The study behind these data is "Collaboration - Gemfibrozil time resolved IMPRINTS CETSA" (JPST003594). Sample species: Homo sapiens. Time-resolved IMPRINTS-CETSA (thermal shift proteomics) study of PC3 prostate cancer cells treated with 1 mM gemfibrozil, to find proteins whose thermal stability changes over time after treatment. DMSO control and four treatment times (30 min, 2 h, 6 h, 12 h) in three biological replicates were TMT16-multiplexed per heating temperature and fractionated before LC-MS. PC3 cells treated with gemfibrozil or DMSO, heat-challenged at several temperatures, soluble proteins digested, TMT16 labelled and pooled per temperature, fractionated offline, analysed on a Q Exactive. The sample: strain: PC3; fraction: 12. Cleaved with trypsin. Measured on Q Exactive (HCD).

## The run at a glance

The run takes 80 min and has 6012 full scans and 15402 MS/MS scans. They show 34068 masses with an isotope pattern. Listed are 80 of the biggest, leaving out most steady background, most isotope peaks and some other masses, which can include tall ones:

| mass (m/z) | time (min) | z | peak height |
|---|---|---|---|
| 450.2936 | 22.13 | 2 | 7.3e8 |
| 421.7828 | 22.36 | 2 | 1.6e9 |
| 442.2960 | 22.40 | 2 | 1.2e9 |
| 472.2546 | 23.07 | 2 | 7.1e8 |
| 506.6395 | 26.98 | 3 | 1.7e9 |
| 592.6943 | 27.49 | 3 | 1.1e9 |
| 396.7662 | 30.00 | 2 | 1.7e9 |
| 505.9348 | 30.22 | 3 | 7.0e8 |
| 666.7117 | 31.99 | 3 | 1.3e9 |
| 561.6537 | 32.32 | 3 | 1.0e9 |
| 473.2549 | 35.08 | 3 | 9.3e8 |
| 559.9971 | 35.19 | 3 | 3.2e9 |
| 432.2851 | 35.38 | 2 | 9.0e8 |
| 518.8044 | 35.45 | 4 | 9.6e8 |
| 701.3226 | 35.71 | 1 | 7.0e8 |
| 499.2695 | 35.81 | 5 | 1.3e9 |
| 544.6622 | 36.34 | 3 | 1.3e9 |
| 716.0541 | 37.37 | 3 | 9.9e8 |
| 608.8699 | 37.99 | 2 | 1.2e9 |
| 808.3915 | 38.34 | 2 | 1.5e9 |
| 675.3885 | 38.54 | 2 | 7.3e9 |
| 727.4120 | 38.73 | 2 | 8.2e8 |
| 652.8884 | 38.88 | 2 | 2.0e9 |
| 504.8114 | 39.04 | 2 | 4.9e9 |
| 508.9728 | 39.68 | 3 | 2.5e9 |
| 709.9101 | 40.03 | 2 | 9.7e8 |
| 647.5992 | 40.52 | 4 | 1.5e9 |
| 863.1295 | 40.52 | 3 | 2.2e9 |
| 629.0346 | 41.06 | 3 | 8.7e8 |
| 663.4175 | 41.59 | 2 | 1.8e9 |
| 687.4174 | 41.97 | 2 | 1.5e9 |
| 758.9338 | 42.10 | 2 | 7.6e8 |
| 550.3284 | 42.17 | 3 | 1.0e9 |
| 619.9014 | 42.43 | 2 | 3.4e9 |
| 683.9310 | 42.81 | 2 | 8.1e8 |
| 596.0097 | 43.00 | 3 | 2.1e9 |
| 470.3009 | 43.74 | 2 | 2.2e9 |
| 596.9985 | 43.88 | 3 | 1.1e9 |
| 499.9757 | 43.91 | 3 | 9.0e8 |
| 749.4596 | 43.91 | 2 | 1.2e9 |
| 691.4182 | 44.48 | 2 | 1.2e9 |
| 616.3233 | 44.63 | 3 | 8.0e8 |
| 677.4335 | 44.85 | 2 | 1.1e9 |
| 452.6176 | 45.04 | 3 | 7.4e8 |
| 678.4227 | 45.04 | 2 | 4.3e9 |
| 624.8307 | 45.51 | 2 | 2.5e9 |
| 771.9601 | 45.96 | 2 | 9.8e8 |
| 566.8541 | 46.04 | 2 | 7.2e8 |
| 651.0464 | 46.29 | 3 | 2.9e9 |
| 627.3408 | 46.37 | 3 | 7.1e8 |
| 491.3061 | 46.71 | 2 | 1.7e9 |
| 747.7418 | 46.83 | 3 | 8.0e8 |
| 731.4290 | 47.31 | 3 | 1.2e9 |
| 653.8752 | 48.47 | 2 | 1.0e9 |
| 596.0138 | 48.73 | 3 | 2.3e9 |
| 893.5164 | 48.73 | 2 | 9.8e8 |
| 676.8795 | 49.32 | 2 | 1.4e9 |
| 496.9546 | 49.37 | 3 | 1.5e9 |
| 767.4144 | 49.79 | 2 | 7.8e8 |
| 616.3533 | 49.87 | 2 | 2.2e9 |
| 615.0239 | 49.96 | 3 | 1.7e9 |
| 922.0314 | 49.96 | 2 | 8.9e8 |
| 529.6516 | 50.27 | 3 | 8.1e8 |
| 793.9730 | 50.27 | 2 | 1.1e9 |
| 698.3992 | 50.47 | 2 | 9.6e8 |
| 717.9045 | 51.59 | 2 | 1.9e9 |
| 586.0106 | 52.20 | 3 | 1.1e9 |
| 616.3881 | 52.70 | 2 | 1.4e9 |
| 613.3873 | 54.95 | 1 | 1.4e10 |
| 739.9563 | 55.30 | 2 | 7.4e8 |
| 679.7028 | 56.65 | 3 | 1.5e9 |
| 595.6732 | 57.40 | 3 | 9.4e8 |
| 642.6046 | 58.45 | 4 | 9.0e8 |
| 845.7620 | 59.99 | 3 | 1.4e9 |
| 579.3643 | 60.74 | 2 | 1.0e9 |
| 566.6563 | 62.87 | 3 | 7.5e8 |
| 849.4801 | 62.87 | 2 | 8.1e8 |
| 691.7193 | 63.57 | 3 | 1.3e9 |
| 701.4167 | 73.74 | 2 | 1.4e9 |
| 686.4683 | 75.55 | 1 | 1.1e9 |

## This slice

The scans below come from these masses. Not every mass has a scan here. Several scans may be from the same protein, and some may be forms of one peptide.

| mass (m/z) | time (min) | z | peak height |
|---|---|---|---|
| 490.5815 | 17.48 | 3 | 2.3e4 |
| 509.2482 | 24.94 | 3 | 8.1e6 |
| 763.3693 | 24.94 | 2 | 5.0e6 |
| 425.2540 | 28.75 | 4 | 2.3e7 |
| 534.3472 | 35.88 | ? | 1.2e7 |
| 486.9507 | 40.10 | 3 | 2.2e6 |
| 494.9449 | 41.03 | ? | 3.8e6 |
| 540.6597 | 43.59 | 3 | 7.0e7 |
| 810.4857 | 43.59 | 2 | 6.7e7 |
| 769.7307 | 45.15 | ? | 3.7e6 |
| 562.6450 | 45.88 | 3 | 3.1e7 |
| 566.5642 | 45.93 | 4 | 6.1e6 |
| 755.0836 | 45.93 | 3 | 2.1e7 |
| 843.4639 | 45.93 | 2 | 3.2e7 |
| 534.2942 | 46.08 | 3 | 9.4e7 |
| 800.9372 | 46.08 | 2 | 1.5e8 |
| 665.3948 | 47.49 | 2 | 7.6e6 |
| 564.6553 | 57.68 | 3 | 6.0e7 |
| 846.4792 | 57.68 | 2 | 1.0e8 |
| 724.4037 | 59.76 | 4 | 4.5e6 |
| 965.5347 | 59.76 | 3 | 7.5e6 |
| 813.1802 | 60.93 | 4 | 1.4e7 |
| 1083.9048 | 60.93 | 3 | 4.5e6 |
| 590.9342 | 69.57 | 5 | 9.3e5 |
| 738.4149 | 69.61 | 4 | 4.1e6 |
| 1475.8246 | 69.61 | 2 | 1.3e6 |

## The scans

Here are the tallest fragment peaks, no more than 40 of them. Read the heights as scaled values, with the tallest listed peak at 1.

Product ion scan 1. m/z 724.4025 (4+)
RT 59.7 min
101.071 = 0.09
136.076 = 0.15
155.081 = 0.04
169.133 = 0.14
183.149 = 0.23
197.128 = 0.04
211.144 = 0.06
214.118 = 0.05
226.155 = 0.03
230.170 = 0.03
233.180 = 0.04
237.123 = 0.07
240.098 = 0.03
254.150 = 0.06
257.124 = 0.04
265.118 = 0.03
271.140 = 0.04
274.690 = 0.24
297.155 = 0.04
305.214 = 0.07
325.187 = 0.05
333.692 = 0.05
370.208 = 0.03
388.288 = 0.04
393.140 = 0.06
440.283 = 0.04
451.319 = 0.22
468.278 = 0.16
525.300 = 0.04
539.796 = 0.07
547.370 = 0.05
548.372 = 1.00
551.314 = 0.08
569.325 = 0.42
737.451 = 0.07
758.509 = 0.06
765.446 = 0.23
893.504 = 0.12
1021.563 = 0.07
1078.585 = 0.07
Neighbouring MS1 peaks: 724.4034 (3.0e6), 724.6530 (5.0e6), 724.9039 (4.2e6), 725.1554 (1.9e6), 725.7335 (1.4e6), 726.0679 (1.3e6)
First choice: [+304.2071]-YTPVQQGPVGVNVTYGGDPIPK[+304.2071] (confidence 0.90)
Source protein: Filamin-A (FLNA, P21333)
Fragment ions:
101.071 = 0.09 <imm(Q)>
136.076 = 0.15 <imm(Y)>
155.081 = 0.04 <internal GP>
169.133 = 0.14 <internal PV-CO>
183.149 = 0.23 <internal PI-CO>
197.128 = 0.04 <internal PV>
211.144 = 0.06 <internal PI>
214.118 = 0.05 <internal VN>
226.155 = 0.03 <unknown>
230.170 = 0.03 <unknown>
233.180 = 0.04 <unknown>
237.123 = 0.07 <internal TY-CO>
240.098 = 0.03 <unknown>
254.150 = 0.06 <internal GPV>
257.124 = 0.04 <internal QQ>
265.118 = 0.03 <internal TY>
271.140 = 0.04 <internal GVN>
274.690 = 0.24 <y(2)++>
297.155 = 0.04 <unknown>
305.214 = 0.07 <tag ion>
325.187 = 0.05 <internal PVQ>
333.692 = 0.05 <unknown>
370.208 = 0.03 <internal VGVN>
388.288 = 0.04 <unknown>
393.140 = 0.06 <internal YGGD>
440.283 = 0.04 <a(1)>
451.319 = 0.22 <y(1)>
468.278 = 0.16 <b(1)>
525.300 = 0.04 <unknown>
539.796 = 0.07 <unknown>
547.370 = 0.05 <unknown>
548.372 = 1.00 <y(2)>
551.314 = 0.08 <b(2)-H2O>
569.325 = 0.42 <b(2)>
737.451 = 0.07 <a(4)>
758.509 = 0.06 <y(4)>
765.446 = 0.23 <b(4)>
893.504 = 0.12 <b(5)>
1021.563 = 0.07 <b(6)>
1078.585 = 0.07 <b(7)>

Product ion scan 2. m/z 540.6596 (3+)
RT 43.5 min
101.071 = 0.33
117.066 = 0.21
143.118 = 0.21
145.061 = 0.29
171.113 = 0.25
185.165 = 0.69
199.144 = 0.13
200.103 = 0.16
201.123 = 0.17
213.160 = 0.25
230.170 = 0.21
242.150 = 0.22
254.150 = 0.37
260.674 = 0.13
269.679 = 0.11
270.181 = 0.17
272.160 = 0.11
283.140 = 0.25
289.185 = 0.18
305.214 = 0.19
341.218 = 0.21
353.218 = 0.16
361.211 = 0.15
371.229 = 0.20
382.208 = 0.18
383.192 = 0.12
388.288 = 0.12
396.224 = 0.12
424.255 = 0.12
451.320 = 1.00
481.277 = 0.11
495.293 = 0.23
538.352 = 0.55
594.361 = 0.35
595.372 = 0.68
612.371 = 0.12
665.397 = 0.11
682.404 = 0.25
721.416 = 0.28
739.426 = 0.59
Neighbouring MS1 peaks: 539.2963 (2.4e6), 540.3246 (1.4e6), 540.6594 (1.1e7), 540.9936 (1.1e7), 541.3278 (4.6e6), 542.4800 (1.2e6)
First choice: VLQATVVAVGSGSK[+304.2071] (confidence 0.99)
Source protein: 10 kDa heat shock protein, mitochondrial (HSPE1, P61604)
Fragment ions:
101.071 = 0.33 <imm(Q)>
117.066 = 0.21 <internal GS-CO>
143.118 = 0.21 <internal VA-CO>
145.061 = 0.29 <internal GS>
171.113 = 0.25 <internal VA>
185.165 = 0.69 <a(2)>
199.144 = 0.13 <internal VV>
200.103 = 0.16 <internal QA>
201.123 = 0.17 <internal TV>
213.160 = 0.25 <b(2)>
230.170 = 0.21 <unknown>
242.150 = 0.22 <internal LQ>
254.150 = 0.37 <internal ATV-H2O>
260.674 = 0.13 <y(2)-H2O++>
269.679 = 0.11 <y(2)++>
270.181 = 0.17 <internal VVA>
272.160 = 0.11 <internal ATV>
283.140 = 0.25 <unknown>
289.185 = 0.18 <y(3)-H2O++>
305.214 = 0.19 <tag ion>
341.218 = 0.21 <b(3)>
353.218 = 0.16 <unknown>
361.211 = 0.15 <y(5)-H2O++>
371.229 = 0.20 <internal ATVV>
382.208 = 0.18 <unknown>
383.192 = 0.12 <unknown>
388.288 = 0.12 <unknown>
396.224 = 0.12 <unknown>
424.255 = 0.12 <unknown>
451.320 = 1.00 <y(1)>
481.277 = 0.11 <unknown>
495.293 = 0.23 <b(5)-H2O>
538.352 = 0.55 <y(2)>
594.361 = 0.35 <b(6)-H2O>
595.372 = 0.68 <y(3)>
612.371 = 0.12 <b(6)>
665.397 = 0.11 <unknown>
682.404 = 0.25 <y(4)>
721.416 = 0.28 <y(5)-H2O>
739.426 = 0.59 <y(5)>

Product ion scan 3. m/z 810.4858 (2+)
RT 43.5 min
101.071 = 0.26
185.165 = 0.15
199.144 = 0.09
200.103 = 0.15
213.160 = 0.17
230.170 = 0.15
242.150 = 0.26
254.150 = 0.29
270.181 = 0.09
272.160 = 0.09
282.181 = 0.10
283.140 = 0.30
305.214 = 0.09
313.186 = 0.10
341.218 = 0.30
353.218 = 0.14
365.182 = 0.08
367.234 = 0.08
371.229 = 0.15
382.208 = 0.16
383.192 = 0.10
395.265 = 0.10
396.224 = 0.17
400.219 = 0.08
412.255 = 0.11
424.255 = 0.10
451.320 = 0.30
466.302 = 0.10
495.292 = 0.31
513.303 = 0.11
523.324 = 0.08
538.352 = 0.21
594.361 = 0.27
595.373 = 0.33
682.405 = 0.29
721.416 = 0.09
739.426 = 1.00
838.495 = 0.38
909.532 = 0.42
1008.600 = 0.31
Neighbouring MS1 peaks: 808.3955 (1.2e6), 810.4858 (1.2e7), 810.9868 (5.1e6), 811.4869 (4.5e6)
The same neutral mass as scan 2, at another charge and at about the same time. The peaks in common include scan 2's b(2), b(3), y(1), y(2), y(3), y(4) and y(5).
First choice: VLQATVVAVGSGSK[+304.2071] (confidence 0.99)
Source protein: 10 kDa heat shock protein, mitochondrial (HSPE1, P61604)
Fragment ions:
101.071 = 0.26 <imm(Q)>
185.165 = 0.15 <a(2)>
199.144 = 0.09 <internal VV>
200.103 = 0.15 <internal QA>
213.160 = 0.17 <b(2)>
230.170 = 0.15 <unknown>
242.150 = 0.26 <internal LQ>
254.150 = 0.29 <internal ATV-H2O>
270.181 = 0.09 <internal VVA>
272.160 = 0.09 <internal ATV>
282.181 = 0.10 <unknown>
283.140 = 0.30 <unknown>
305.214 = 0.09 <tag ion>
313.186 = 0.10 <internal LQA>
341.218 = 0.30 <b(3)>
353.218 = 0.14 <unknown>
365.182 = 0.08 <unknown>
367.234 = 0.08 <unknown>
371.229 = 0.15 <internal ATVV>
382.208 = 0.16 <unknown>
383.192 = 0.10 <unknown>
395.265 = 0.10 <unknown>
396.224 = 0.17 <unknown>
400.219 = 0.08 <internal QATV>
412.255 = 0.11 <b(4)>
424.255 = 0.10 <unknown>
451.320 = 0.30 <y(1)>
466.302 = 0.10 <unknown>
495.292 = 0.31 <b(5)-H2O>
513.303 = 0.11 <b(5)>
523.324 = 0.08 <unknown>
538.352 = 0.21 <y(2)>
594.361 = 0.27 <b(6)-H2O>
595.373 = 0.33 <y(3)>
682.405 = 0.29 <y(4)>
721.416 = 0.09 <y(5)-H2O>
739.426 = 1.00 <y(5)>
838.495 = 0.38 <y(6)>
909.532 = 0.42 <y(7)>
1008.600 = 0.31 <y(8)>

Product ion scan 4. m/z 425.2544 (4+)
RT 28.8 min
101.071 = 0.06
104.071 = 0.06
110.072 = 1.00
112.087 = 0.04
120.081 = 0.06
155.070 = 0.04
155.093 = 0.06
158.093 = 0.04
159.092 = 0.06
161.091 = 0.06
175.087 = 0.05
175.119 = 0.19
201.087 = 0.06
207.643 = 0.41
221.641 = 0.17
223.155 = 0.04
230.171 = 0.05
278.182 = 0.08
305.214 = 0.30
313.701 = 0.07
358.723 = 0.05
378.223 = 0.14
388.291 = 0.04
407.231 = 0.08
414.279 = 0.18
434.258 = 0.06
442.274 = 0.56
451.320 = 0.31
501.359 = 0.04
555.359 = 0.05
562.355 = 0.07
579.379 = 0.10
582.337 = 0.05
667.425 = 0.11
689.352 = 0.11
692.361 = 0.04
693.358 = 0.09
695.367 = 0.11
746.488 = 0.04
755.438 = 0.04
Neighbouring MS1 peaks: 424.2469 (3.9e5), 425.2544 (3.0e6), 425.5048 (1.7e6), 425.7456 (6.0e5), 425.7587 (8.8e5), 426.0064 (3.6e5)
First choice: [+304.2071]-HLAELNHQK[+304.2071] (confidence 0.99)
Source protein: Prosaposin (PSAP, P07602)
Fragment ions:
101.071 = 0.06 <imm(Q)>
104.071 = 0.06 <unknown>
110.072 = 1.00 <imm(H)>
112.087 = 0.04 <unknown>
120.081 = 0.06 <unknown>
155.070 = 0.04 <unknown>
155.093 = 0.06 <unknown>
158.093 = 0.04 <unknown>
159.092 = 0.06 <unknown>
161.091 = 0.06 <unknown>
175.087 = 0.05 <unknown>
175.119 = 0.19 <unknown>
201.087 = 0.06 <internal AE>
207.643 = 0.41 <unknown>
221.641 = 0.17 <b(1)++>
223.155 = 0.04 <unknown>
230.171 = 0.05 <unknown>
278.182 = 0.08 <b(2)++>
305.214 = 0.30 <tag ion>
313.701 = 0.07 <b(3)++>
358.723 = 0.05 <y(3)++>
378.223 = 0.14 <b(4)++>
388.291 = 0.04 <unknown>
407.231 = 0.08 <y(4)-NH3++>
414.279 = 0.18 <a(1)>
434.258 = 0.06 <unknown>
442.274 = 0.56 <b(1)>
451.320 = 0.31 <y(1)>
501.359 = 0.04 <unknown>
555.359 = 0.05 <b(2)>
562.355 = 0.07 <y(2)-NH3>
579.379 = 0.10 <y(2)>
582.337 = 0.05 <unknown>
667.425 = 0.11 <unknown>
689.352 = 0.11 <unknown>
692.361 = 0.04 <unknown>
693.358 = 0.09 <unknown>
695.367 = 0.11 <unknown>
746.488 = 0.04 <unknown>
755.438 = 0.04 <b(4)>

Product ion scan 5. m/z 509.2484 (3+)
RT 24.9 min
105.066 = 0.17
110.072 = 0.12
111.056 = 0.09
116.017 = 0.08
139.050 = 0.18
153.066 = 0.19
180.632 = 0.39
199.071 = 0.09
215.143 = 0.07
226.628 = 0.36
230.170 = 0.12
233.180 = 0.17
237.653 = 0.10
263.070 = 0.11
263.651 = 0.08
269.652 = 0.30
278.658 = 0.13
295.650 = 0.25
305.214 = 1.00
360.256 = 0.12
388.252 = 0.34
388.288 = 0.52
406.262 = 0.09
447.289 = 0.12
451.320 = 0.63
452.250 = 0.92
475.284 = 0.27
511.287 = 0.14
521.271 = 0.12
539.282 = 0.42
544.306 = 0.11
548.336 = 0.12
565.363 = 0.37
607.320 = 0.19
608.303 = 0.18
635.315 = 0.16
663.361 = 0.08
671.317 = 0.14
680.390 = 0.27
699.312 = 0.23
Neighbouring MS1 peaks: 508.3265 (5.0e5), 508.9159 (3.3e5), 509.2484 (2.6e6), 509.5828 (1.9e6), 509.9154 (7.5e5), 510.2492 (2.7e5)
First choice: [+304.2071]-M[+15.9949]SC[+57.0215]M[+15.9949]DNK[+304.2071] (confidence 0.99)
Source protein: Filamin-A (FLNA, P21333)
Fragment ions:
105.066 = 0.17 <unknown>
110.072 = 0.12 <unknown>
111.056 = 0.09 <unknown>
116.017 = 0.08 <unknown>
139.050 = 0.18 <unknown>
153.066 = 0.19 <unknown>
180.632 = 0.39 <unknown>
199.071 = 0.09 <unknown>
215.143 = 0.07 <unknown>
226.628 = 0.36 <unknown>
230.170 = 0.12 <unknown>
233.180 = 0.17 <unknown>
237.653 = 0.10 <unknown>
263.070 = 0.11 <unknown>
263.651 = 0.08 <unknown>
269.652 = 0.30 <unknown>
278.658 = 0.13 <unknown>
295.650 = 0.25 <unknown>
305.214 = 1.00 <tag ion>
360.256 = 0.12 <unknown>
388.252 = 0.34 <unknown>
388.288 = 0.52 <unknown>
406.262 = 0.09 <unknown>
447.289 = 0.12 <unknown>
451.320 = 0.63 <y(1)>
452.250 = 0.92 <b(1)>
475.284 = 0.27 <b(2)-CH4SO>
511.287 = 0.14 <a(2)>
521.271 = 0.12 <b(2)-H2O>
539.282 = 0.42 <b(2)>
544.306 = 0.11 <unknown>
548.336 = 0.12 <y(2)-NH3>
565.363 = 0.37 <y(2)>
607.320 = 0.19 <unknown>
608.303 = 0.18 <unknown>
635.315 = 0.16 <b(3)-CH4SO>
663.361 = 0.08 <y(3)-NH3>
671.317 = 0.14 <a(3)>
680.390 = 0.27 <y(3)>
699.312 = 0.23 <b(3)>

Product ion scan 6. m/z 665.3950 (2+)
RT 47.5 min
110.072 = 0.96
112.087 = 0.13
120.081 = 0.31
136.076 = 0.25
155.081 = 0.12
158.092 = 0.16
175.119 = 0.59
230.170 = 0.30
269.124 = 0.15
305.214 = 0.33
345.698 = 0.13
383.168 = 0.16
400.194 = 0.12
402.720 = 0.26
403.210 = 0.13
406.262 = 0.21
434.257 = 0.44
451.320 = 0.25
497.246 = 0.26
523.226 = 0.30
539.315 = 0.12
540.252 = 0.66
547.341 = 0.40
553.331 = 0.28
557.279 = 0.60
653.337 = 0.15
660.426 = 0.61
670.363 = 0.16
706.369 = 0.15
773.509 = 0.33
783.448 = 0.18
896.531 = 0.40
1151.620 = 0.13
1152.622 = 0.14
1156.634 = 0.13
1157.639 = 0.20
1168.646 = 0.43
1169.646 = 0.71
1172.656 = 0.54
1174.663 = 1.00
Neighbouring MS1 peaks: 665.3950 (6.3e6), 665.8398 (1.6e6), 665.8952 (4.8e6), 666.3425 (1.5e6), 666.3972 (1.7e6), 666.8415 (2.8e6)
First choice: [+304.2071]-ELLLPGNNR (confidence 0.99)
Source protein: Intercellular adhesion molecule 1 (ICAM1, P05362)
Fragment ions:
110.072 = 0.96 <unknown>
112.087 = 0.13 <imm(R-NH3)>
120.081 = 0.31 <unknown>
136.076 = 0.25 <unknown>
155.081 = 0.12 <unknown>
158.092 = 0.16 <y(1)-NH3>
175.119 = 0.59 <y(1)>
230.170 = 0.30 <unknown>
269.124 = 0.15 <internal PGN>
305.214 = 0.33 <tag ion>
345.698 = 0.13 <unknown>
383.168 = 0.16 <internal PGNN>
400.194 = 0.12 <unknown>
402.720 = 0.26 <unknown>
403.210 = 0.13 <unknown>
406.262 = 0.21 <a(1)>
434.257 = 0.44 <b(1)>
451.320 = 0.25 <unknown>
497.246 = 0.26 <unknown>
523.226 = 0.30 <unknown>
539.315 = 0.12 <unknown>
540.252 = 0.66 <y(5)-NH3>
547.341 = 0.40 <b(2)>
553.331 = 0.28 <unknown>
557.279 = 0.60 <y(5)>
653.337 = 0.15 <y(6)-NH3>
660.426 = 0.61 <b(3)>
670.363 = 0.16 <y(6)>
706.369 = 0.15 <unknown>
773.509 = 0.33 <b(4)>
783.448 = 0.18 <y(7)>
896.531 = 0.40 <y(8)>
1151.620 = 0.13 <unknown>
1152.622 = 0.14 <unknown>
1156.634 = 0.13 <unknown>
1157.639 = 0.20 <unknown>
1168.646 = 0.43 <unknown>
1169.646 = 0.71 <unknown>
1172.656 = 0.54 <unknown>
1174.663 = 1.00 <unknown>

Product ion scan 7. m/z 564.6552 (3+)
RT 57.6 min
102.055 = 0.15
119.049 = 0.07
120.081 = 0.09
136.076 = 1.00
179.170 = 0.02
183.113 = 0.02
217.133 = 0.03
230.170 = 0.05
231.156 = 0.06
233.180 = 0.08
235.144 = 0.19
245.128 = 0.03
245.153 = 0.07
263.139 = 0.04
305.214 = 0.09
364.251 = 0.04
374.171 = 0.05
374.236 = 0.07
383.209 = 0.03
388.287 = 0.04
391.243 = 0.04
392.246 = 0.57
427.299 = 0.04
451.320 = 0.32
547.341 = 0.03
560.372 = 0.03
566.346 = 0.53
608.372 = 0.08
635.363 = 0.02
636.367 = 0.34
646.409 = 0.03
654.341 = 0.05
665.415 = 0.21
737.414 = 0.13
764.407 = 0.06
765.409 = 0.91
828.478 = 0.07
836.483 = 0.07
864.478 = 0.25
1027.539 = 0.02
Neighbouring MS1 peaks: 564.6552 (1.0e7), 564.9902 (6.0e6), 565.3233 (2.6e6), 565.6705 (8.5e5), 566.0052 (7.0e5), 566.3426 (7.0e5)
First choice: [+304.2071]-SPFEVYVDK[+304.2071] (confidence 0.99)
Source protein: Filamin-A (FLNA, P21333)
Fragment ions:
102.055 = 0.15 <imm(E)>
119.049 = 0.07 <unknown>
120.081 = 0.09 <imm(F)>
136.076 = 1.00 <imm(Y)>
179.170 = 0.02 <unknown>
183.113 = 0.02 <unknown>
217.133 = 0.03 <internal PF-CO>
230.170 = 0.05 <unknown>
231.156 = 0.06 <unknown>
233.180 = 0.08 <unknown>
235.144 = 0.19 <internal VY-CO>
245.128 = 0.03 <internal PF>
245.153 = 0.07 <unknown>
263.139 = 0.04 <internal VY>
305.214 = 0.09 <tag ion>
364.251 = 0.04 <a(1)>
374.171 = 0.05 <internal PFE>
374.236 = 0.07 <unknown>
383.209 = 0.03 <unknown>
388.287 = 0.04 <unknown>
391.243 = 0.04 <unknown>
392.246 = 0.57 <b(1)>
427.299 = 0.04 <unknown>
451.320 = 0.32 <y(1)>
547.341 = 0.03 <unknown>
560.372 = 0.03 <unknown>
566.346 = 0.53 <y(2)>
608.372 = 0.08 <a(3)>
635.363 = 0.02 <unknown>
636.367 = 0.34 <b(3)>
646.409 = 0.03 <unknown>
654.341 = 0.05 <unknown>
665.415 = 0.21 <y(3)>
737.414 = 0.13 <a(4)>
764.407 = 0.06 <unknown>
765.409 = 0.91 <b(4)>
828.478 = 0.07 <y(4)>
836.483 = 0.07 <a(5)>
864.478 = 0.25 <b(5)>
1027.539 = 0.02 <b(6)>

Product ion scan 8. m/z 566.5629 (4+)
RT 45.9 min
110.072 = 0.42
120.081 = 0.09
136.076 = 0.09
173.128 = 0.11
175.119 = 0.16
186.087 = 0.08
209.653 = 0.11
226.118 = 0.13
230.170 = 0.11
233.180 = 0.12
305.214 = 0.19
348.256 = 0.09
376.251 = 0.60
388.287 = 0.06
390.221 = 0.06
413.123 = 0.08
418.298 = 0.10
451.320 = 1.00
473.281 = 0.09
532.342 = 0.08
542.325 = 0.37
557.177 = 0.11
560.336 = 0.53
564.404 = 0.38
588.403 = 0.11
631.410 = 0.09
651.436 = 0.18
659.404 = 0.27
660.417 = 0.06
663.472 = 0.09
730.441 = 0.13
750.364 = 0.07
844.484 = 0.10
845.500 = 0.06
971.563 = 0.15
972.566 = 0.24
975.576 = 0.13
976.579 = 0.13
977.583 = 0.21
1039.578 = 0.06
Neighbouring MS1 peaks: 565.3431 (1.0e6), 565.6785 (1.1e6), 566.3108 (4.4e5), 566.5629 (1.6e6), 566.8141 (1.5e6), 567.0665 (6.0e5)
First choice: [+304.2071]-APSVANVGSHC[+57.0215]DLSLK[+304.2071] (confidence 0.99)
Source protein: Filamin-A (FLNA, P21333)
Fragment ions:
110.072 = 0.42 <imm(H)>
120.081 = 0.09 <unknown>
136.076 = 0.09 <unknown>
173.128 = 0.11 <unknown>
175.119 = 0.16 <unknown>
186.087 = 0.08 <internal AN>
209.653 = 0.11 <unknown>
226.118 = 0.13 <unknown>
230.170 = 0.11 <unknown>
233.180 = 0.12 <unknown>
305.214 = 0.19 <tag ion>
348.256 = 0.09 <a(1)>
376.251 = 0.60 <b(1)>
388.287 = 0.06 <unknown>
390.221 = 0.06 <unknown>
413.123 = 0.08 <internal HC[+57.0215]D>
418.298 = 0.10 <unknown>
451.320 = 1.00 <y(1)>
473.281 = 0.09 <unknown>
532.342 = 0.08 <a(3)>
542.325 = 0.37 <b(3)-H2O>
557.177 = 0.11 <unknown>
560.336 = 0.53 <b(3)>
564.404 = 0.38 <y(2)>
588.403 = 0.11 <unknown>
631.410 = 0.09 <a(4)>
651.436 = 0.18 <y(3)>
659.404 = 0.27 <b(4)>
660.417 = 0.06 <unknown>
663.472 = 0.09 <unknown>
730.441 = 0.13 <b(5)>
750.364 = 0.07 <b(12)++>
844.484 = 0.10 <b(6)>
845.500 = 0.06 <unknown>
971.563 = 0.15 <unknown>
972.566 = 0.24 <unknown>
975.576 = 0.13 <unknown>
976.579 = 0.13 <unknown>
977.583 = 0.21 <unknown>
1039.578 = 0.06 <y(6)>

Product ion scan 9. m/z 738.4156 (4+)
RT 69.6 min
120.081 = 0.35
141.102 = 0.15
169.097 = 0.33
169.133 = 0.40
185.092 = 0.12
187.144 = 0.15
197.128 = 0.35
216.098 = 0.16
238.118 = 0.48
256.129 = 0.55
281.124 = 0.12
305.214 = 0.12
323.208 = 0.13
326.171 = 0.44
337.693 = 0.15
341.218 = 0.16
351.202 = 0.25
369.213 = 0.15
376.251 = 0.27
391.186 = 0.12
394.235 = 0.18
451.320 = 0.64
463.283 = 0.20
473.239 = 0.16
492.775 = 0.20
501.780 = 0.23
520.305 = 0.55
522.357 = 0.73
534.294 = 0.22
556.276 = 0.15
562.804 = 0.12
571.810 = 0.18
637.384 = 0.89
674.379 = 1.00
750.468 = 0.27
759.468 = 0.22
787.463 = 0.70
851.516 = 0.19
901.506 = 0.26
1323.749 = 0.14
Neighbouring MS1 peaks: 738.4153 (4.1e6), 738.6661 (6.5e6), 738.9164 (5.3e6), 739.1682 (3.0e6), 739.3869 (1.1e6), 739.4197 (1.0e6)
First choice: [+304.2071]-ASGPGLNTTGVPASLPVEFTIDAK[+304.2071] (confidence 0.99)
Source protein: Filamin-A (FLNA, P21333)
Fragment ions:
120.081 = 0.35 <imm(F)>
141.102 = 0.15 <internal PA-CO>
169.097 = 0.33 <internal PA>
169.133 = 0.40 <internal VP-CO>
185.092 = 0.12 <unknown>
187.144 = 0.15 <unknown>
197.128 = 0.35 <internal VP>
216.098 = 0.16 <internal NT>
238.118 = 0.48 <internal PAS-H2O>
256.129 = 0.55 <internal PAS>
281.124 = 0.12 <unknown>
305.214 = 0.12 <tag ion>
323.208 = 0.13 <unknown>
326.171 = 0.44 <internal PVE>
337.693 = 0.15 <unknown>
341.218 = 0.16 <unknown>
351.202 = 0.25 <unknown>
369.213 = 0.15 <internal PASL>
376.251 = 0.27 <b(1)>
391.186 = 0.12 <unknown>
394.235 = 0.18 <unknown>
451.320 = 0.64 <y(1)>
463.283 = 0.20 <b(2)>
473.239 = 0.16 <internal PVEF>
492.775 = 0.20 <unknown>
501.780 = 0.23 <unknown>
520.305 = 0.55 <b(3)>
522.357 = 0.73 <y(2)>
534.294 = 0.22 <unknown>
556.276 = 0.15 <unknown>
562.804 = 0.12 <unknown>
571.810 = 0.18 <unknown>
637.384 = 0.89 <y(3)>
674.379 = 1.00 <b(5)>
750.468 = 0.27 <y(4)>
759.468 = 0.22 <a(6)>
787.463 = 0.70 <b(6)>
851.516 = 0.19 <y(5)>
901.506 = 0.26 <b(7)>
1323.749 = 0.14 <y(9)>

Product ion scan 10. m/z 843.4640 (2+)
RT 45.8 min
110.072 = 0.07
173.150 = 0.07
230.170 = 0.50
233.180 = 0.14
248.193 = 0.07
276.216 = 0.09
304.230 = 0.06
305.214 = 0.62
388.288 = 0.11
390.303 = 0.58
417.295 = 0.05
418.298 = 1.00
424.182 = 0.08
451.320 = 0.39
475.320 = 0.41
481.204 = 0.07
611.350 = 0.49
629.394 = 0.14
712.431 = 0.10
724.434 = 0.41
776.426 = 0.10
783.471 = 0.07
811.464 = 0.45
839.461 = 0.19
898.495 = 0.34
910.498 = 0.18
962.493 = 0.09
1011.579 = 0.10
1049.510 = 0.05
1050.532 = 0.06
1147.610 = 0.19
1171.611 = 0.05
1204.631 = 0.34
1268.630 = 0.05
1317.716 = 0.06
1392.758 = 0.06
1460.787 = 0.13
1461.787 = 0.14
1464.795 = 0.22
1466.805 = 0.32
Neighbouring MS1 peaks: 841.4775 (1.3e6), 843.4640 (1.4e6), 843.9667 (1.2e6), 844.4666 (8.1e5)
First choice: [+304.2071]-LGPGM[+15.9949]ADIC[+57.0215]K[+304.2071] (confidence 0.99)
Source protein: Prosaposin (PSAP, P07602)
Fragment ions:
110.072 = 0.07 <unknown>
173.150 = 0.07 <unknown>
230.170 = 0.50 <unknown>
233.180 = 0.14 <unknown>
248.193 = 0.07 <unknown>
276.216 = 0.09 <unknown>
304.230 = 0.06 <unknown>
305.214 = 0.62 <tag ion>
388.288 = 0.11 <unknown>
390.303 = 0.58 <a(1)>
417.295 = 0.05 <unknown>
418.298 = 1.00 <b(1)>
424.182 = 0.08 <unknown>
451.320 = 0.39 <y(1)>
475.320 = 0.41 <b(2)>
481.204 = 0.07 <unknown>
611.350 = 0.49 <y(2)>
629.394 = 0.14 <b(4)>
712.431 = 0.10 <b(5)-CH4SO>
724.434 = 0.41 <y(3)>
776.426 = 0.10 <b(5)>
783.471 = 0.07 <b(6)-CH4SO>
811.464 = 0.45 <precursor-CH4SO++>
839.461 = 0.19 <y(4)>
898.495 = 0.34 <b(7)-CH4SO>
910.498 = 0.18 <y(5)>
962.493 = 0.09 <b(7)>
1011.579 = 0.10 <b(8)-CH4SO>
1049.510 = 0.05 <unknown>
1050.532 = 0.06 <unknown>
1147.610 = 0.19 <y(8)-CH4SO>
1171.611 = 0.05 <b(9)-CH4SO>
1204.631 = 0.34 <y(9)-CH4SO>
1268.630 = 0.05 <y(9)>
1317.716 = 0.06 <unknown>
1392.758 = 0.06 <unknown>
1460.787 = 0.13 <unknown>
1461.787 = 0.14 <unknown>
1464.795 = 0.22 <unknown>
1466.805 = 0.32 <unknown>

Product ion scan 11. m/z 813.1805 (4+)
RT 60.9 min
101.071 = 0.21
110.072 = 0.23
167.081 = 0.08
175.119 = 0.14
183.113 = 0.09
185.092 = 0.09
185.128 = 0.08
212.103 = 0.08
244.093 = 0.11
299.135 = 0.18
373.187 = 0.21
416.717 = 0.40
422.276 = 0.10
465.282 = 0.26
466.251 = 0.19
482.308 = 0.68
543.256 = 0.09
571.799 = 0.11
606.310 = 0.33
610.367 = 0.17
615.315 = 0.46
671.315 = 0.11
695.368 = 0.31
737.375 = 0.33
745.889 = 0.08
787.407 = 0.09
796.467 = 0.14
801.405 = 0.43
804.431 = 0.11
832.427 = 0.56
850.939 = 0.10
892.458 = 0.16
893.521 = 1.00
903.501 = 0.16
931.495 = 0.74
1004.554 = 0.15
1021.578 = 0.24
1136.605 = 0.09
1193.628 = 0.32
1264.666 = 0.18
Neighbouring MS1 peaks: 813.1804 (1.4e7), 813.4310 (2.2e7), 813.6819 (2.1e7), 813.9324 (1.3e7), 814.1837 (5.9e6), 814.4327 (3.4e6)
First choice: [+304.2071]-FGGEHVPNSPFQVTALAGDQPSVQPPLR (confidence 0.99)
Source protein: Filamin-A (FLNA, P21333)
Fragment ions:
101.071 = 0.21 <imm(Q)>
110.072 = 0.23 <imm(H)>
167.081 = 0.08 <internal SP-H2O>
175.119 = 0.14 <y(1)>
183.113 = 0.09 <unknown>
185.092 = 0.09 <internal SP>
185.128 = 0.08 <internal AL>
212.103 = 0.08 <internal PN>
244.093 = 0.11 <internal DQ>
299.135 = 0.18 <internal PNS>
373.187 = 0.21 <internal PFQ>
416.717 = 0.40 <b(5)++>
422.276 = 0.10 <unknown>
465.282 = 0.26 <y(4)-NH3>
466.251 = 0.19 <b(6)++>
482.308 = 0.68 <y(4)>
543.256 = 0.09 <internal PNSPF>
571.799 = 0.11 <b(8)++>
606.310 = 0.33 <b(9)-H2O++>
610.367 = 0.17 <y(5)>
615.315 = 0.46 <b(9)++>
671.315 = 0.11 <internal PNSPFQ>
695.368 = 0.31 <b(4)>
737.375 = 0.33 <b(11)++>
745.889 = 0.08 <unknown>
787.407 = 0.09 <unknown>
796.467 = 0.14 <y(7)>
801.405 = 0.43 <b(12)++>
804.431 = 0.11 <a(5)>
832.427 = 0.56 <b(5)>
850.939 = 0.10 <b(13)++>
892.458 = 0.16 <b(14)-H2O++>
893.521 = 1.00 <y(8)>
903.501 = 0.16 <a(6)>
931.495 = 0.74 <b(6)>
1004.554 = 0.15 <y(9)-NH3>
1021.578 = 0.24 <y(9)>
1136.605 = 0.09 <y(10)>
1193.628 = 0.32 <y(11)>
1264.666 = 0.18 <y(12)>

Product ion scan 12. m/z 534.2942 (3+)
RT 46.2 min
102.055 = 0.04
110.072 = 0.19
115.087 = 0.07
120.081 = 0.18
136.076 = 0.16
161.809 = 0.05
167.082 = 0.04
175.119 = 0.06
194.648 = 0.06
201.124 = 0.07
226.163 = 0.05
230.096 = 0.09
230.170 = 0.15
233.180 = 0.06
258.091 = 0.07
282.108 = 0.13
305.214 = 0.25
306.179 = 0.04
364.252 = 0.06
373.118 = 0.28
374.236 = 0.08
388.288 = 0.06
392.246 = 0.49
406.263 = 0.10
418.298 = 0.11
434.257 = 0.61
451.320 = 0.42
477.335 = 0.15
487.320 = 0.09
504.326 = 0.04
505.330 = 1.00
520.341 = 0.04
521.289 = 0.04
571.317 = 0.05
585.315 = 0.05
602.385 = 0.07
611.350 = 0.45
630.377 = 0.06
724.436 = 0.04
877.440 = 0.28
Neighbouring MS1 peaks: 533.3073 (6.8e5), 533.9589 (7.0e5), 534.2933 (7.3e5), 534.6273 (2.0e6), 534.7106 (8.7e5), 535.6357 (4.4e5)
First choice: [+304.2071]-SLPC[+57.0215]DIC[+57.0215]K[+304.2071] (confidence 0.99)
Source protein: Prosaposin (PSAP, P07602)
Fragment ions:
102.055 = 0.04 <unknown>
110.072 = 0.19 <unknown>
115.087 = 0.07 <unknown>
120.081 = 0.18 <unknown>
136.076 = 0.16 <unknown>
161.809 = 0.05 <unknown>
167.082 = 0.04 <unknown>
175.119 = 0.06 <unknown>
194.648 = 0.06 <unknown>
201.124 = 0.07 <unknown>
226.163 = 0.05 <y(1)++>
230.096 = 0.09 <internal PC[+57.0215]-CO>
230.170 = 0.15 <unknown>
233.180 = 0.06 <unknown>
258.091 = 0.07 <internal PC[+57.0215]>
282.108 = 0.13 <unknown>
305.214 = 0.25 <tag ion>
306.179 = 0.04 <y(2)++>
364.252 = 0.06 <a(1)>
373.118 = 0.28 <internal PC[+57.0215]D>
374.236 = 0.08 <unknown>
388.288 = 0.06 <unknown>
392.246 = 0.49 <b(1)>
406.263 = 0.10 <unknown>
418.298 = 0.11 <unknown>
434.257 = 0.61 <unknown>
451.320 = 0.42 <y(1)>
477.335 = 0.15 <a(2)>
487.320 = 0.09 <b(2)-H2O>
504.326 = 0.04 <unknown>
505.330 = 1.00 <b(2)>
520.341 = 0.04 <unknown>
521.289 = 0.04 <unknown>
571.317 = 0.05 <unknown>
585.315 = 0.05 <unknown>
602.385 = 0.07 <b(3)>
611.350 = 0.45 <y(2)>
630.377 = 0.06 <unknown>
724.436 = 0.04 <y(3)>
877.440 = 0.28 <b(5)>

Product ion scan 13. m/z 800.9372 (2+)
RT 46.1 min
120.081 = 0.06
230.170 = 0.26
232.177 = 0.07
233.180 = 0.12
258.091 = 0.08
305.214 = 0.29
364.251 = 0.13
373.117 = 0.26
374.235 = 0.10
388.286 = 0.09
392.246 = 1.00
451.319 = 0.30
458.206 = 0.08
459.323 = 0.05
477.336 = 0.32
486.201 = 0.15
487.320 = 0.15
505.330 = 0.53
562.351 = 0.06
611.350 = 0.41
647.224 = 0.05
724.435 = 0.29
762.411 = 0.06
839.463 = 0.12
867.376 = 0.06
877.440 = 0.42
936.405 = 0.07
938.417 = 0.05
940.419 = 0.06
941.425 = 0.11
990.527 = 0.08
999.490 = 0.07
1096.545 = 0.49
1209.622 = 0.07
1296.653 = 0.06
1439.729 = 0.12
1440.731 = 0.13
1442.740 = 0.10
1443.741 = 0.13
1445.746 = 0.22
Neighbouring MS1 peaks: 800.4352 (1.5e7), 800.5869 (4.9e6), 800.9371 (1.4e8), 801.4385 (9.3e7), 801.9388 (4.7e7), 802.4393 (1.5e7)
The same neutral mass as scan 12, in a different charge state and at about the same time. Shared peaks include that scan's b(1), b(2), b(5), y(1), y(2) and y(3).
First choice: [+304.2071]-SLPC[+57.0215]DIC[+57.0215]K[+304.2071] (confidence 0.99)
Source protein: Prosaposin (PSAP, P07602)
Fragment ions:
120.081 = 0.06 <unknown>
230.170 = 0.26 <unknown>
232.177 = 0.07 <unknown>
233.180 = 0.12 <unknown>
258.091 = 0.08 <internal PC[+57.0215]>
305.214 = 0.29 <tag ion>
364.251 = 0.13 <a(1)>
373.117 = 0.26 <internal PC[+57.0215]D>
374.235 = 0.10 <unknown>
388.286 = 0.09 <unknown>
392.246 = 1.00 <b(1)>
451.319 = 0.30 <y(1)>
458.206 = 0.08 <unknown>
459.323 = 0.05 <unknown>
477.336 = 0.32 <a(2)>
486.201 = 0.15 <internal LPC[+57.0215]D>
487.320 = 0.15 <b(2)-H2O>
505.330 = 0.53 <b(2)>
562.351 = 0.06 <unknown>
611.350 = 0.41 <y(2)>
647.224 = 0.05 <unknown>
724.435 = 0.29 <y(3)>
762.411 = 0.06 <b(4)>
839.463 = 0.12 <y(4)>
867.376 = 0.06 <unknown>
877.440 = 0.42 <b(5)>
936.405 = 0.07 <unknown>
938.417 = 0.05 <unknown>
940.419 = 0.06 <unknown>
941.425 = 0.11 <unknown>
990.527 = 0.08 <b(6)>
999.490 = 0.07 <y(5)>
1096.545 = 0.49 <y(6)>
1209.622 = 0.07 <y(7)>
1296.653 = 0.06 <unknown>
1439.729 = 0.12 <unknown>
1440.731 = 0.13 <unknown>
1442.740 = 0.10 <unknown>
1443.741 = 0.13 <unknown>
1445.746 = 0.22 <unknown>

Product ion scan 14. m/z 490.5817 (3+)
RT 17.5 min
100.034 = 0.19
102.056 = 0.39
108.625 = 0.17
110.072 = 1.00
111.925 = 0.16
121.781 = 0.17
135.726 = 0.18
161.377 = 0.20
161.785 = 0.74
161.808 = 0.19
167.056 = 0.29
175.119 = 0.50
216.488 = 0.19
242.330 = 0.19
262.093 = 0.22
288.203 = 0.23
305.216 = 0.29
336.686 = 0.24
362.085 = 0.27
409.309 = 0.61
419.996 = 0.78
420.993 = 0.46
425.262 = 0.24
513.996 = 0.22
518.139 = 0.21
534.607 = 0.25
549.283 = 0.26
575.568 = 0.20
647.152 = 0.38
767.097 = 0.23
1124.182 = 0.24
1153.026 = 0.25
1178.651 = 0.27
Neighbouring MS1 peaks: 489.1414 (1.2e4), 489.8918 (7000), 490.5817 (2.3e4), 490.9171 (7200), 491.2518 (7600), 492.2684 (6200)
First choice: unassigned

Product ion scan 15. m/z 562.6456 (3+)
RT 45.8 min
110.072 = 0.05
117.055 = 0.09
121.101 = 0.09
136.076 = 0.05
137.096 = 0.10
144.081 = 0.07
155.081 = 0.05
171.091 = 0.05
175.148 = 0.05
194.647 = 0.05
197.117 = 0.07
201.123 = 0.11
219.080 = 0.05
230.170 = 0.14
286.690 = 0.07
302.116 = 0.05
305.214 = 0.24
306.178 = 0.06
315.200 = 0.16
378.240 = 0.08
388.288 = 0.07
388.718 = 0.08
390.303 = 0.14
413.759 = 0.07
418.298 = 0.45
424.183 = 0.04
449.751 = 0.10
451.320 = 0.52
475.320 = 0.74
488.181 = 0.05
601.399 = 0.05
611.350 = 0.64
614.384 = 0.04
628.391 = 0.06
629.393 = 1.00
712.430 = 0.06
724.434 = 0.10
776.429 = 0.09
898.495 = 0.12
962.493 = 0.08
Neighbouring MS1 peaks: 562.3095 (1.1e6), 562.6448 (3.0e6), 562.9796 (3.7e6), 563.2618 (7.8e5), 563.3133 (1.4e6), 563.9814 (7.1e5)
The same neutral mass as scan 10, in a different charge state and at about the same time. The peaks in common include that scan's b(1), b(2), b(4), b(5), b(7), y(1), y(2) and y(3).
First choice: [+304.2071]-LGPGM[+15.9949]ADIC[+57.0215]K[+304.2071] (confidence 0.99)
Source protein: Prosaposin (PSAP, P07602)
Fragment ions:
110.072 = 0.05 <unknown>
117.055 = 0.09 <unknown>
121.101 = 0.09 <unknown>
136.076 = 0.05 <unknown>
137.096 = 0.10 <unknown>
144.081 = 0.07 <unknown>
155.081 = 0.05 <internal GP>
171.091 = 0.05 <unknown>
175.148 = 0.05 <unknown>
194.647 = 0.05 <unknown>
197.117 = 0.07 <unknown>
201.123 = 0.11 <unknown>
219.080 = 0.05 <internal M[+15.9949]A>
230.170 = 0.14 <unknown>
286.690 = 0.07 <unknown>
302.116 = 0.05 <internal PGM[+15.9949]>
305.214 = 0.24 <tag ion>
306.178 = 0.06 <y(2)++>
315.200 = 0.16 <unknown>
378.240 = 0.08 <unknown>
388.288 = 0.07 <unknown>
388.718 = 0.08 <unknown>
390.303 = 0.14 <a(1)>
413.759 = 0.07 <unknown>
418.298 = 0.45 <b(1)>
424.183 = 0.04 <unknown>
449.751 = 0.10 <unknown>
451.320 = 0.52 <y(1)>
475.320 = 0.74 <b(2)>
488.181 = 0.05 <internal PGM[+15.9949]AD>
601.399 = 0.05 <a(4)>
611.350 = 0.64 <y(2)>
614.384 = 0.04 <unknown>
628.391 = 0.06 <unknown>
629.393 = 1.00 <b(4)>
712.430 = 0.06 <b(5)-CH4SO>
724.434 = 0.10 <y(3)>
776.429 = 0.09 <b(5)>
898.495 = 0.12 <b(7)-CH4SO>
962.493 = 0.08 <b(7)>

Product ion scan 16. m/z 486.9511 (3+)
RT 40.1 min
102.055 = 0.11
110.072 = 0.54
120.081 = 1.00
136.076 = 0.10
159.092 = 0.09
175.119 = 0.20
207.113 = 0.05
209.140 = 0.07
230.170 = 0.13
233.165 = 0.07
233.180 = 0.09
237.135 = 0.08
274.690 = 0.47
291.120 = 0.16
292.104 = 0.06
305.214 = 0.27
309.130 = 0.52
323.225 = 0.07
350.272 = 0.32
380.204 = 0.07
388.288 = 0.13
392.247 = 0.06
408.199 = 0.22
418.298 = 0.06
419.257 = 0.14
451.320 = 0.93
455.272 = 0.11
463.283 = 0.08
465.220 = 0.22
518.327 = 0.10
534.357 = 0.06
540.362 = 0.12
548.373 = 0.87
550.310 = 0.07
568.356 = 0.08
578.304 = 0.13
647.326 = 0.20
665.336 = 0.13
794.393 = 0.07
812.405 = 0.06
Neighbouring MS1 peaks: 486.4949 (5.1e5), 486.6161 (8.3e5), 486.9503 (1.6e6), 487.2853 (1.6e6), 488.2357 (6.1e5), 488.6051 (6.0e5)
First choice: NGHVGISFVPK[+304.2071] (confidence 0.99)
Source protein: Filamin-A (FLNA, P21333)
Fragment ions:
102.055 = 0.11 <unknown>
110.072 = 0.54 <imm(H)>
120.081 = 1.00 <imm(F)>
136.076 = 0.10 <unknown>
159.092 = 0.09 <unknown>
175.119 = 0.20 <unknown>
207.113 = 0.05 <unknown>
209.140 = 0.07 <internal HV-CO>
230.170 = 0.13 <unknown>
233.165 = 0.07 <unknown>
233.180 = 0.09 <unknown>
237.135 = 0.08 <internal HV>
274.690 = 0.47 <y(2)++>
291.120 = 0.16 <b(3)-H2O>
292.104 = 0.06 <b(3)-NH3>
305.214 = 0.27 <tag ion>
309.130 = 0.52 <b(3)>
323.225 = 0.07 <unknown>
350.272 = 0.32 <unknown>
380.204 = 0.07 <a(4)>
388.288 = 0.13 <unknown>
392.247 = 0.06 <unknown>
408.199 = 0.22 <b(4)>
418.298 = 0.06 <unknown>
419.257 = 0.14 <unknown>
451.320 = 0.93 <y(1)>
455.272 = 0.11 <unknown>
463.283 = 0.08 <unknown>
465.220 = 0.22 <b(5)>
518.327 = 0.10 <unknown>
534.357 = 0.06 <unknown>
540.362 = 0.12 <unknown>
548.373 = 0.87 <y(2)>
550.310 = 0.07 <a(6)>
568.356 = 0.08 <unknown>
578.304 = 0.13 <b(6)>
647.326 = 0.20 <b(7)-H2O>
665.336 = 0.13 <b(7)>
794.393 = 0.07 <b(8)-H2O>
812.405 = 0.06 <b(8)>

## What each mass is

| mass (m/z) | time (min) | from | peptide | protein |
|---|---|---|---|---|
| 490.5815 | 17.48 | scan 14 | no label | - |
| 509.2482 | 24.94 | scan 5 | [+304.2071]-M[+15.9949]SC[+57.0215]M[+15.9949]DNK[+304.2071] | FLNA |
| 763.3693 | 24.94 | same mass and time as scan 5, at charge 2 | [+304.2071]-M[+15.9949]SC[+57.0215]M[+15.9949]DNK[+304.2071] | FLNA |
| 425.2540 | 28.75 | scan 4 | [+304.2071]-HLAELNHQK[+304.2071] | PSAP |
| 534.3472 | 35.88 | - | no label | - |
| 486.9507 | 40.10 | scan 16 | NGHVGISFVPK[+304.2071] | FLNA |
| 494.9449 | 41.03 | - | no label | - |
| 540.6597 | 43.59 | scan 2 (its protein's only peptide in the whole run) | VLQATVVAVGSGSK[+304.2071] | HSPE1 (rests on one peptide) |
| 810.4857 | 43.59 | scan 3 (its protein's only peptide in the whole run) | VLQATVVAVGSGSK[+304.2071] | HSPE1 (rests on one peptide) |
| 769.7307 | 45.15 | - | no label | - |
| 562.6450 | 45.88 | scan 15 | [+304.2071]-LGPGM[+15.9949]ADIC[+57.0215]K[+304.2071] | PSAP |
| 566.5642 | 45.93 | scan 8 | [+304.2071]-APSVANVGSHC[+57.0215]DLSLK[+304.2071] | FLNA |
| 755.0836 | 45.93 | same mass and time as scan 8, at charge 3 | [+304.2071]-APSVANVGSHC[+57.0215]DLSLK[+304.2071] | FLNA |
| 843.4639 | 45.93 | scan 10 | [+304.2071]-LGPGM[+15.9949]ADIC[+57.0215]K[+304.2071] | PSAP |
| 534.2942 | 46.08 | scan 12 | [+304.2071]-SLPC[+57.0215]DIC[+57.0215]K[+304.2071] | PSAP |
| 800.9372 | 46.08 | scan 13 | [+304.2071]-SLPC[+57.0215]DIC[+57.0215]K[+304.2071] | PSAP |
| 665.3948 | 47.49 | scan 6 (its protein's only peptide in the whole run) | [+304.2071]-ELLLPGNNR | ICAM1 (rests on one peptide) |
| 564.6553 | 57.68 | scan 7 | [+304.2071]-SPFEVYVDK[+304.2071] | FLNA |
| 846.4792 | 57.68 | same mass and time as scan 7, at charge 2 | [+304.2071]-SPFEVYVDK[+304.2071] | FLNA |
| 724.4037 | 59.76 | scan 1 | [+304.2071]-YTPVQQGPVGVNVTYGGDPIPK[+304.2071] | FLNA |
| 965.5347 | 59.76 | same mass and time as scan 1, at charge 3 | [+304.2071]-YTPVQQGPVGVNVTYGGDPIPK[+304.2071] | FLNA |
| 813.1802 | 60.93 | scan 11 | [+304.2071]-FGGEHVPNSPFQVTALAGDQPSVQPPLR | FLNA |
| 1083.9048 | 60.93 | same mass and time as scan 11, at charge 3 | [+304.2071]-FGGEHVPNSPFQVTALAGDQPSVQPPLR | FLNA |
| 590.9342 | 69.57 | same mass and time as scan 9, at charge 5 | [+304.2071]-ASGPGLNTTGVPASLPVEFTIDAK[+304.2071] | FLNA |
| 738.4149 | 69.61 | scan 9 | [+304.2071]-ASGPGLNTTGVPASLPVEFTIDAK[+304.2071] | FLNA |
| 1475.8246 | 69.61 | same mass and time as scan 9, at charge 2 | [+304.2071]-ASGPGLNTTGVPASLPVEFTIDAK[+304.2071] | FLNA |

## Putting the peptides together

- Scans 1, 5, 7, 8, 9, 11 and 16: 7 peptides of Filamin-A (FLNA, P21333). These scans cover residues 368-376, 937-958, 1400-1406, 1550-1573, 1726-1753, 2004-2014 and 2150-2165 of its 2647 residues.
- Scans 4, 10, 12, 13 and 15: 3 peptides of Prosaposin (PSAP, P07602). These scans cover residues 60-67, 144-152 and 233-242 of its 524 residues.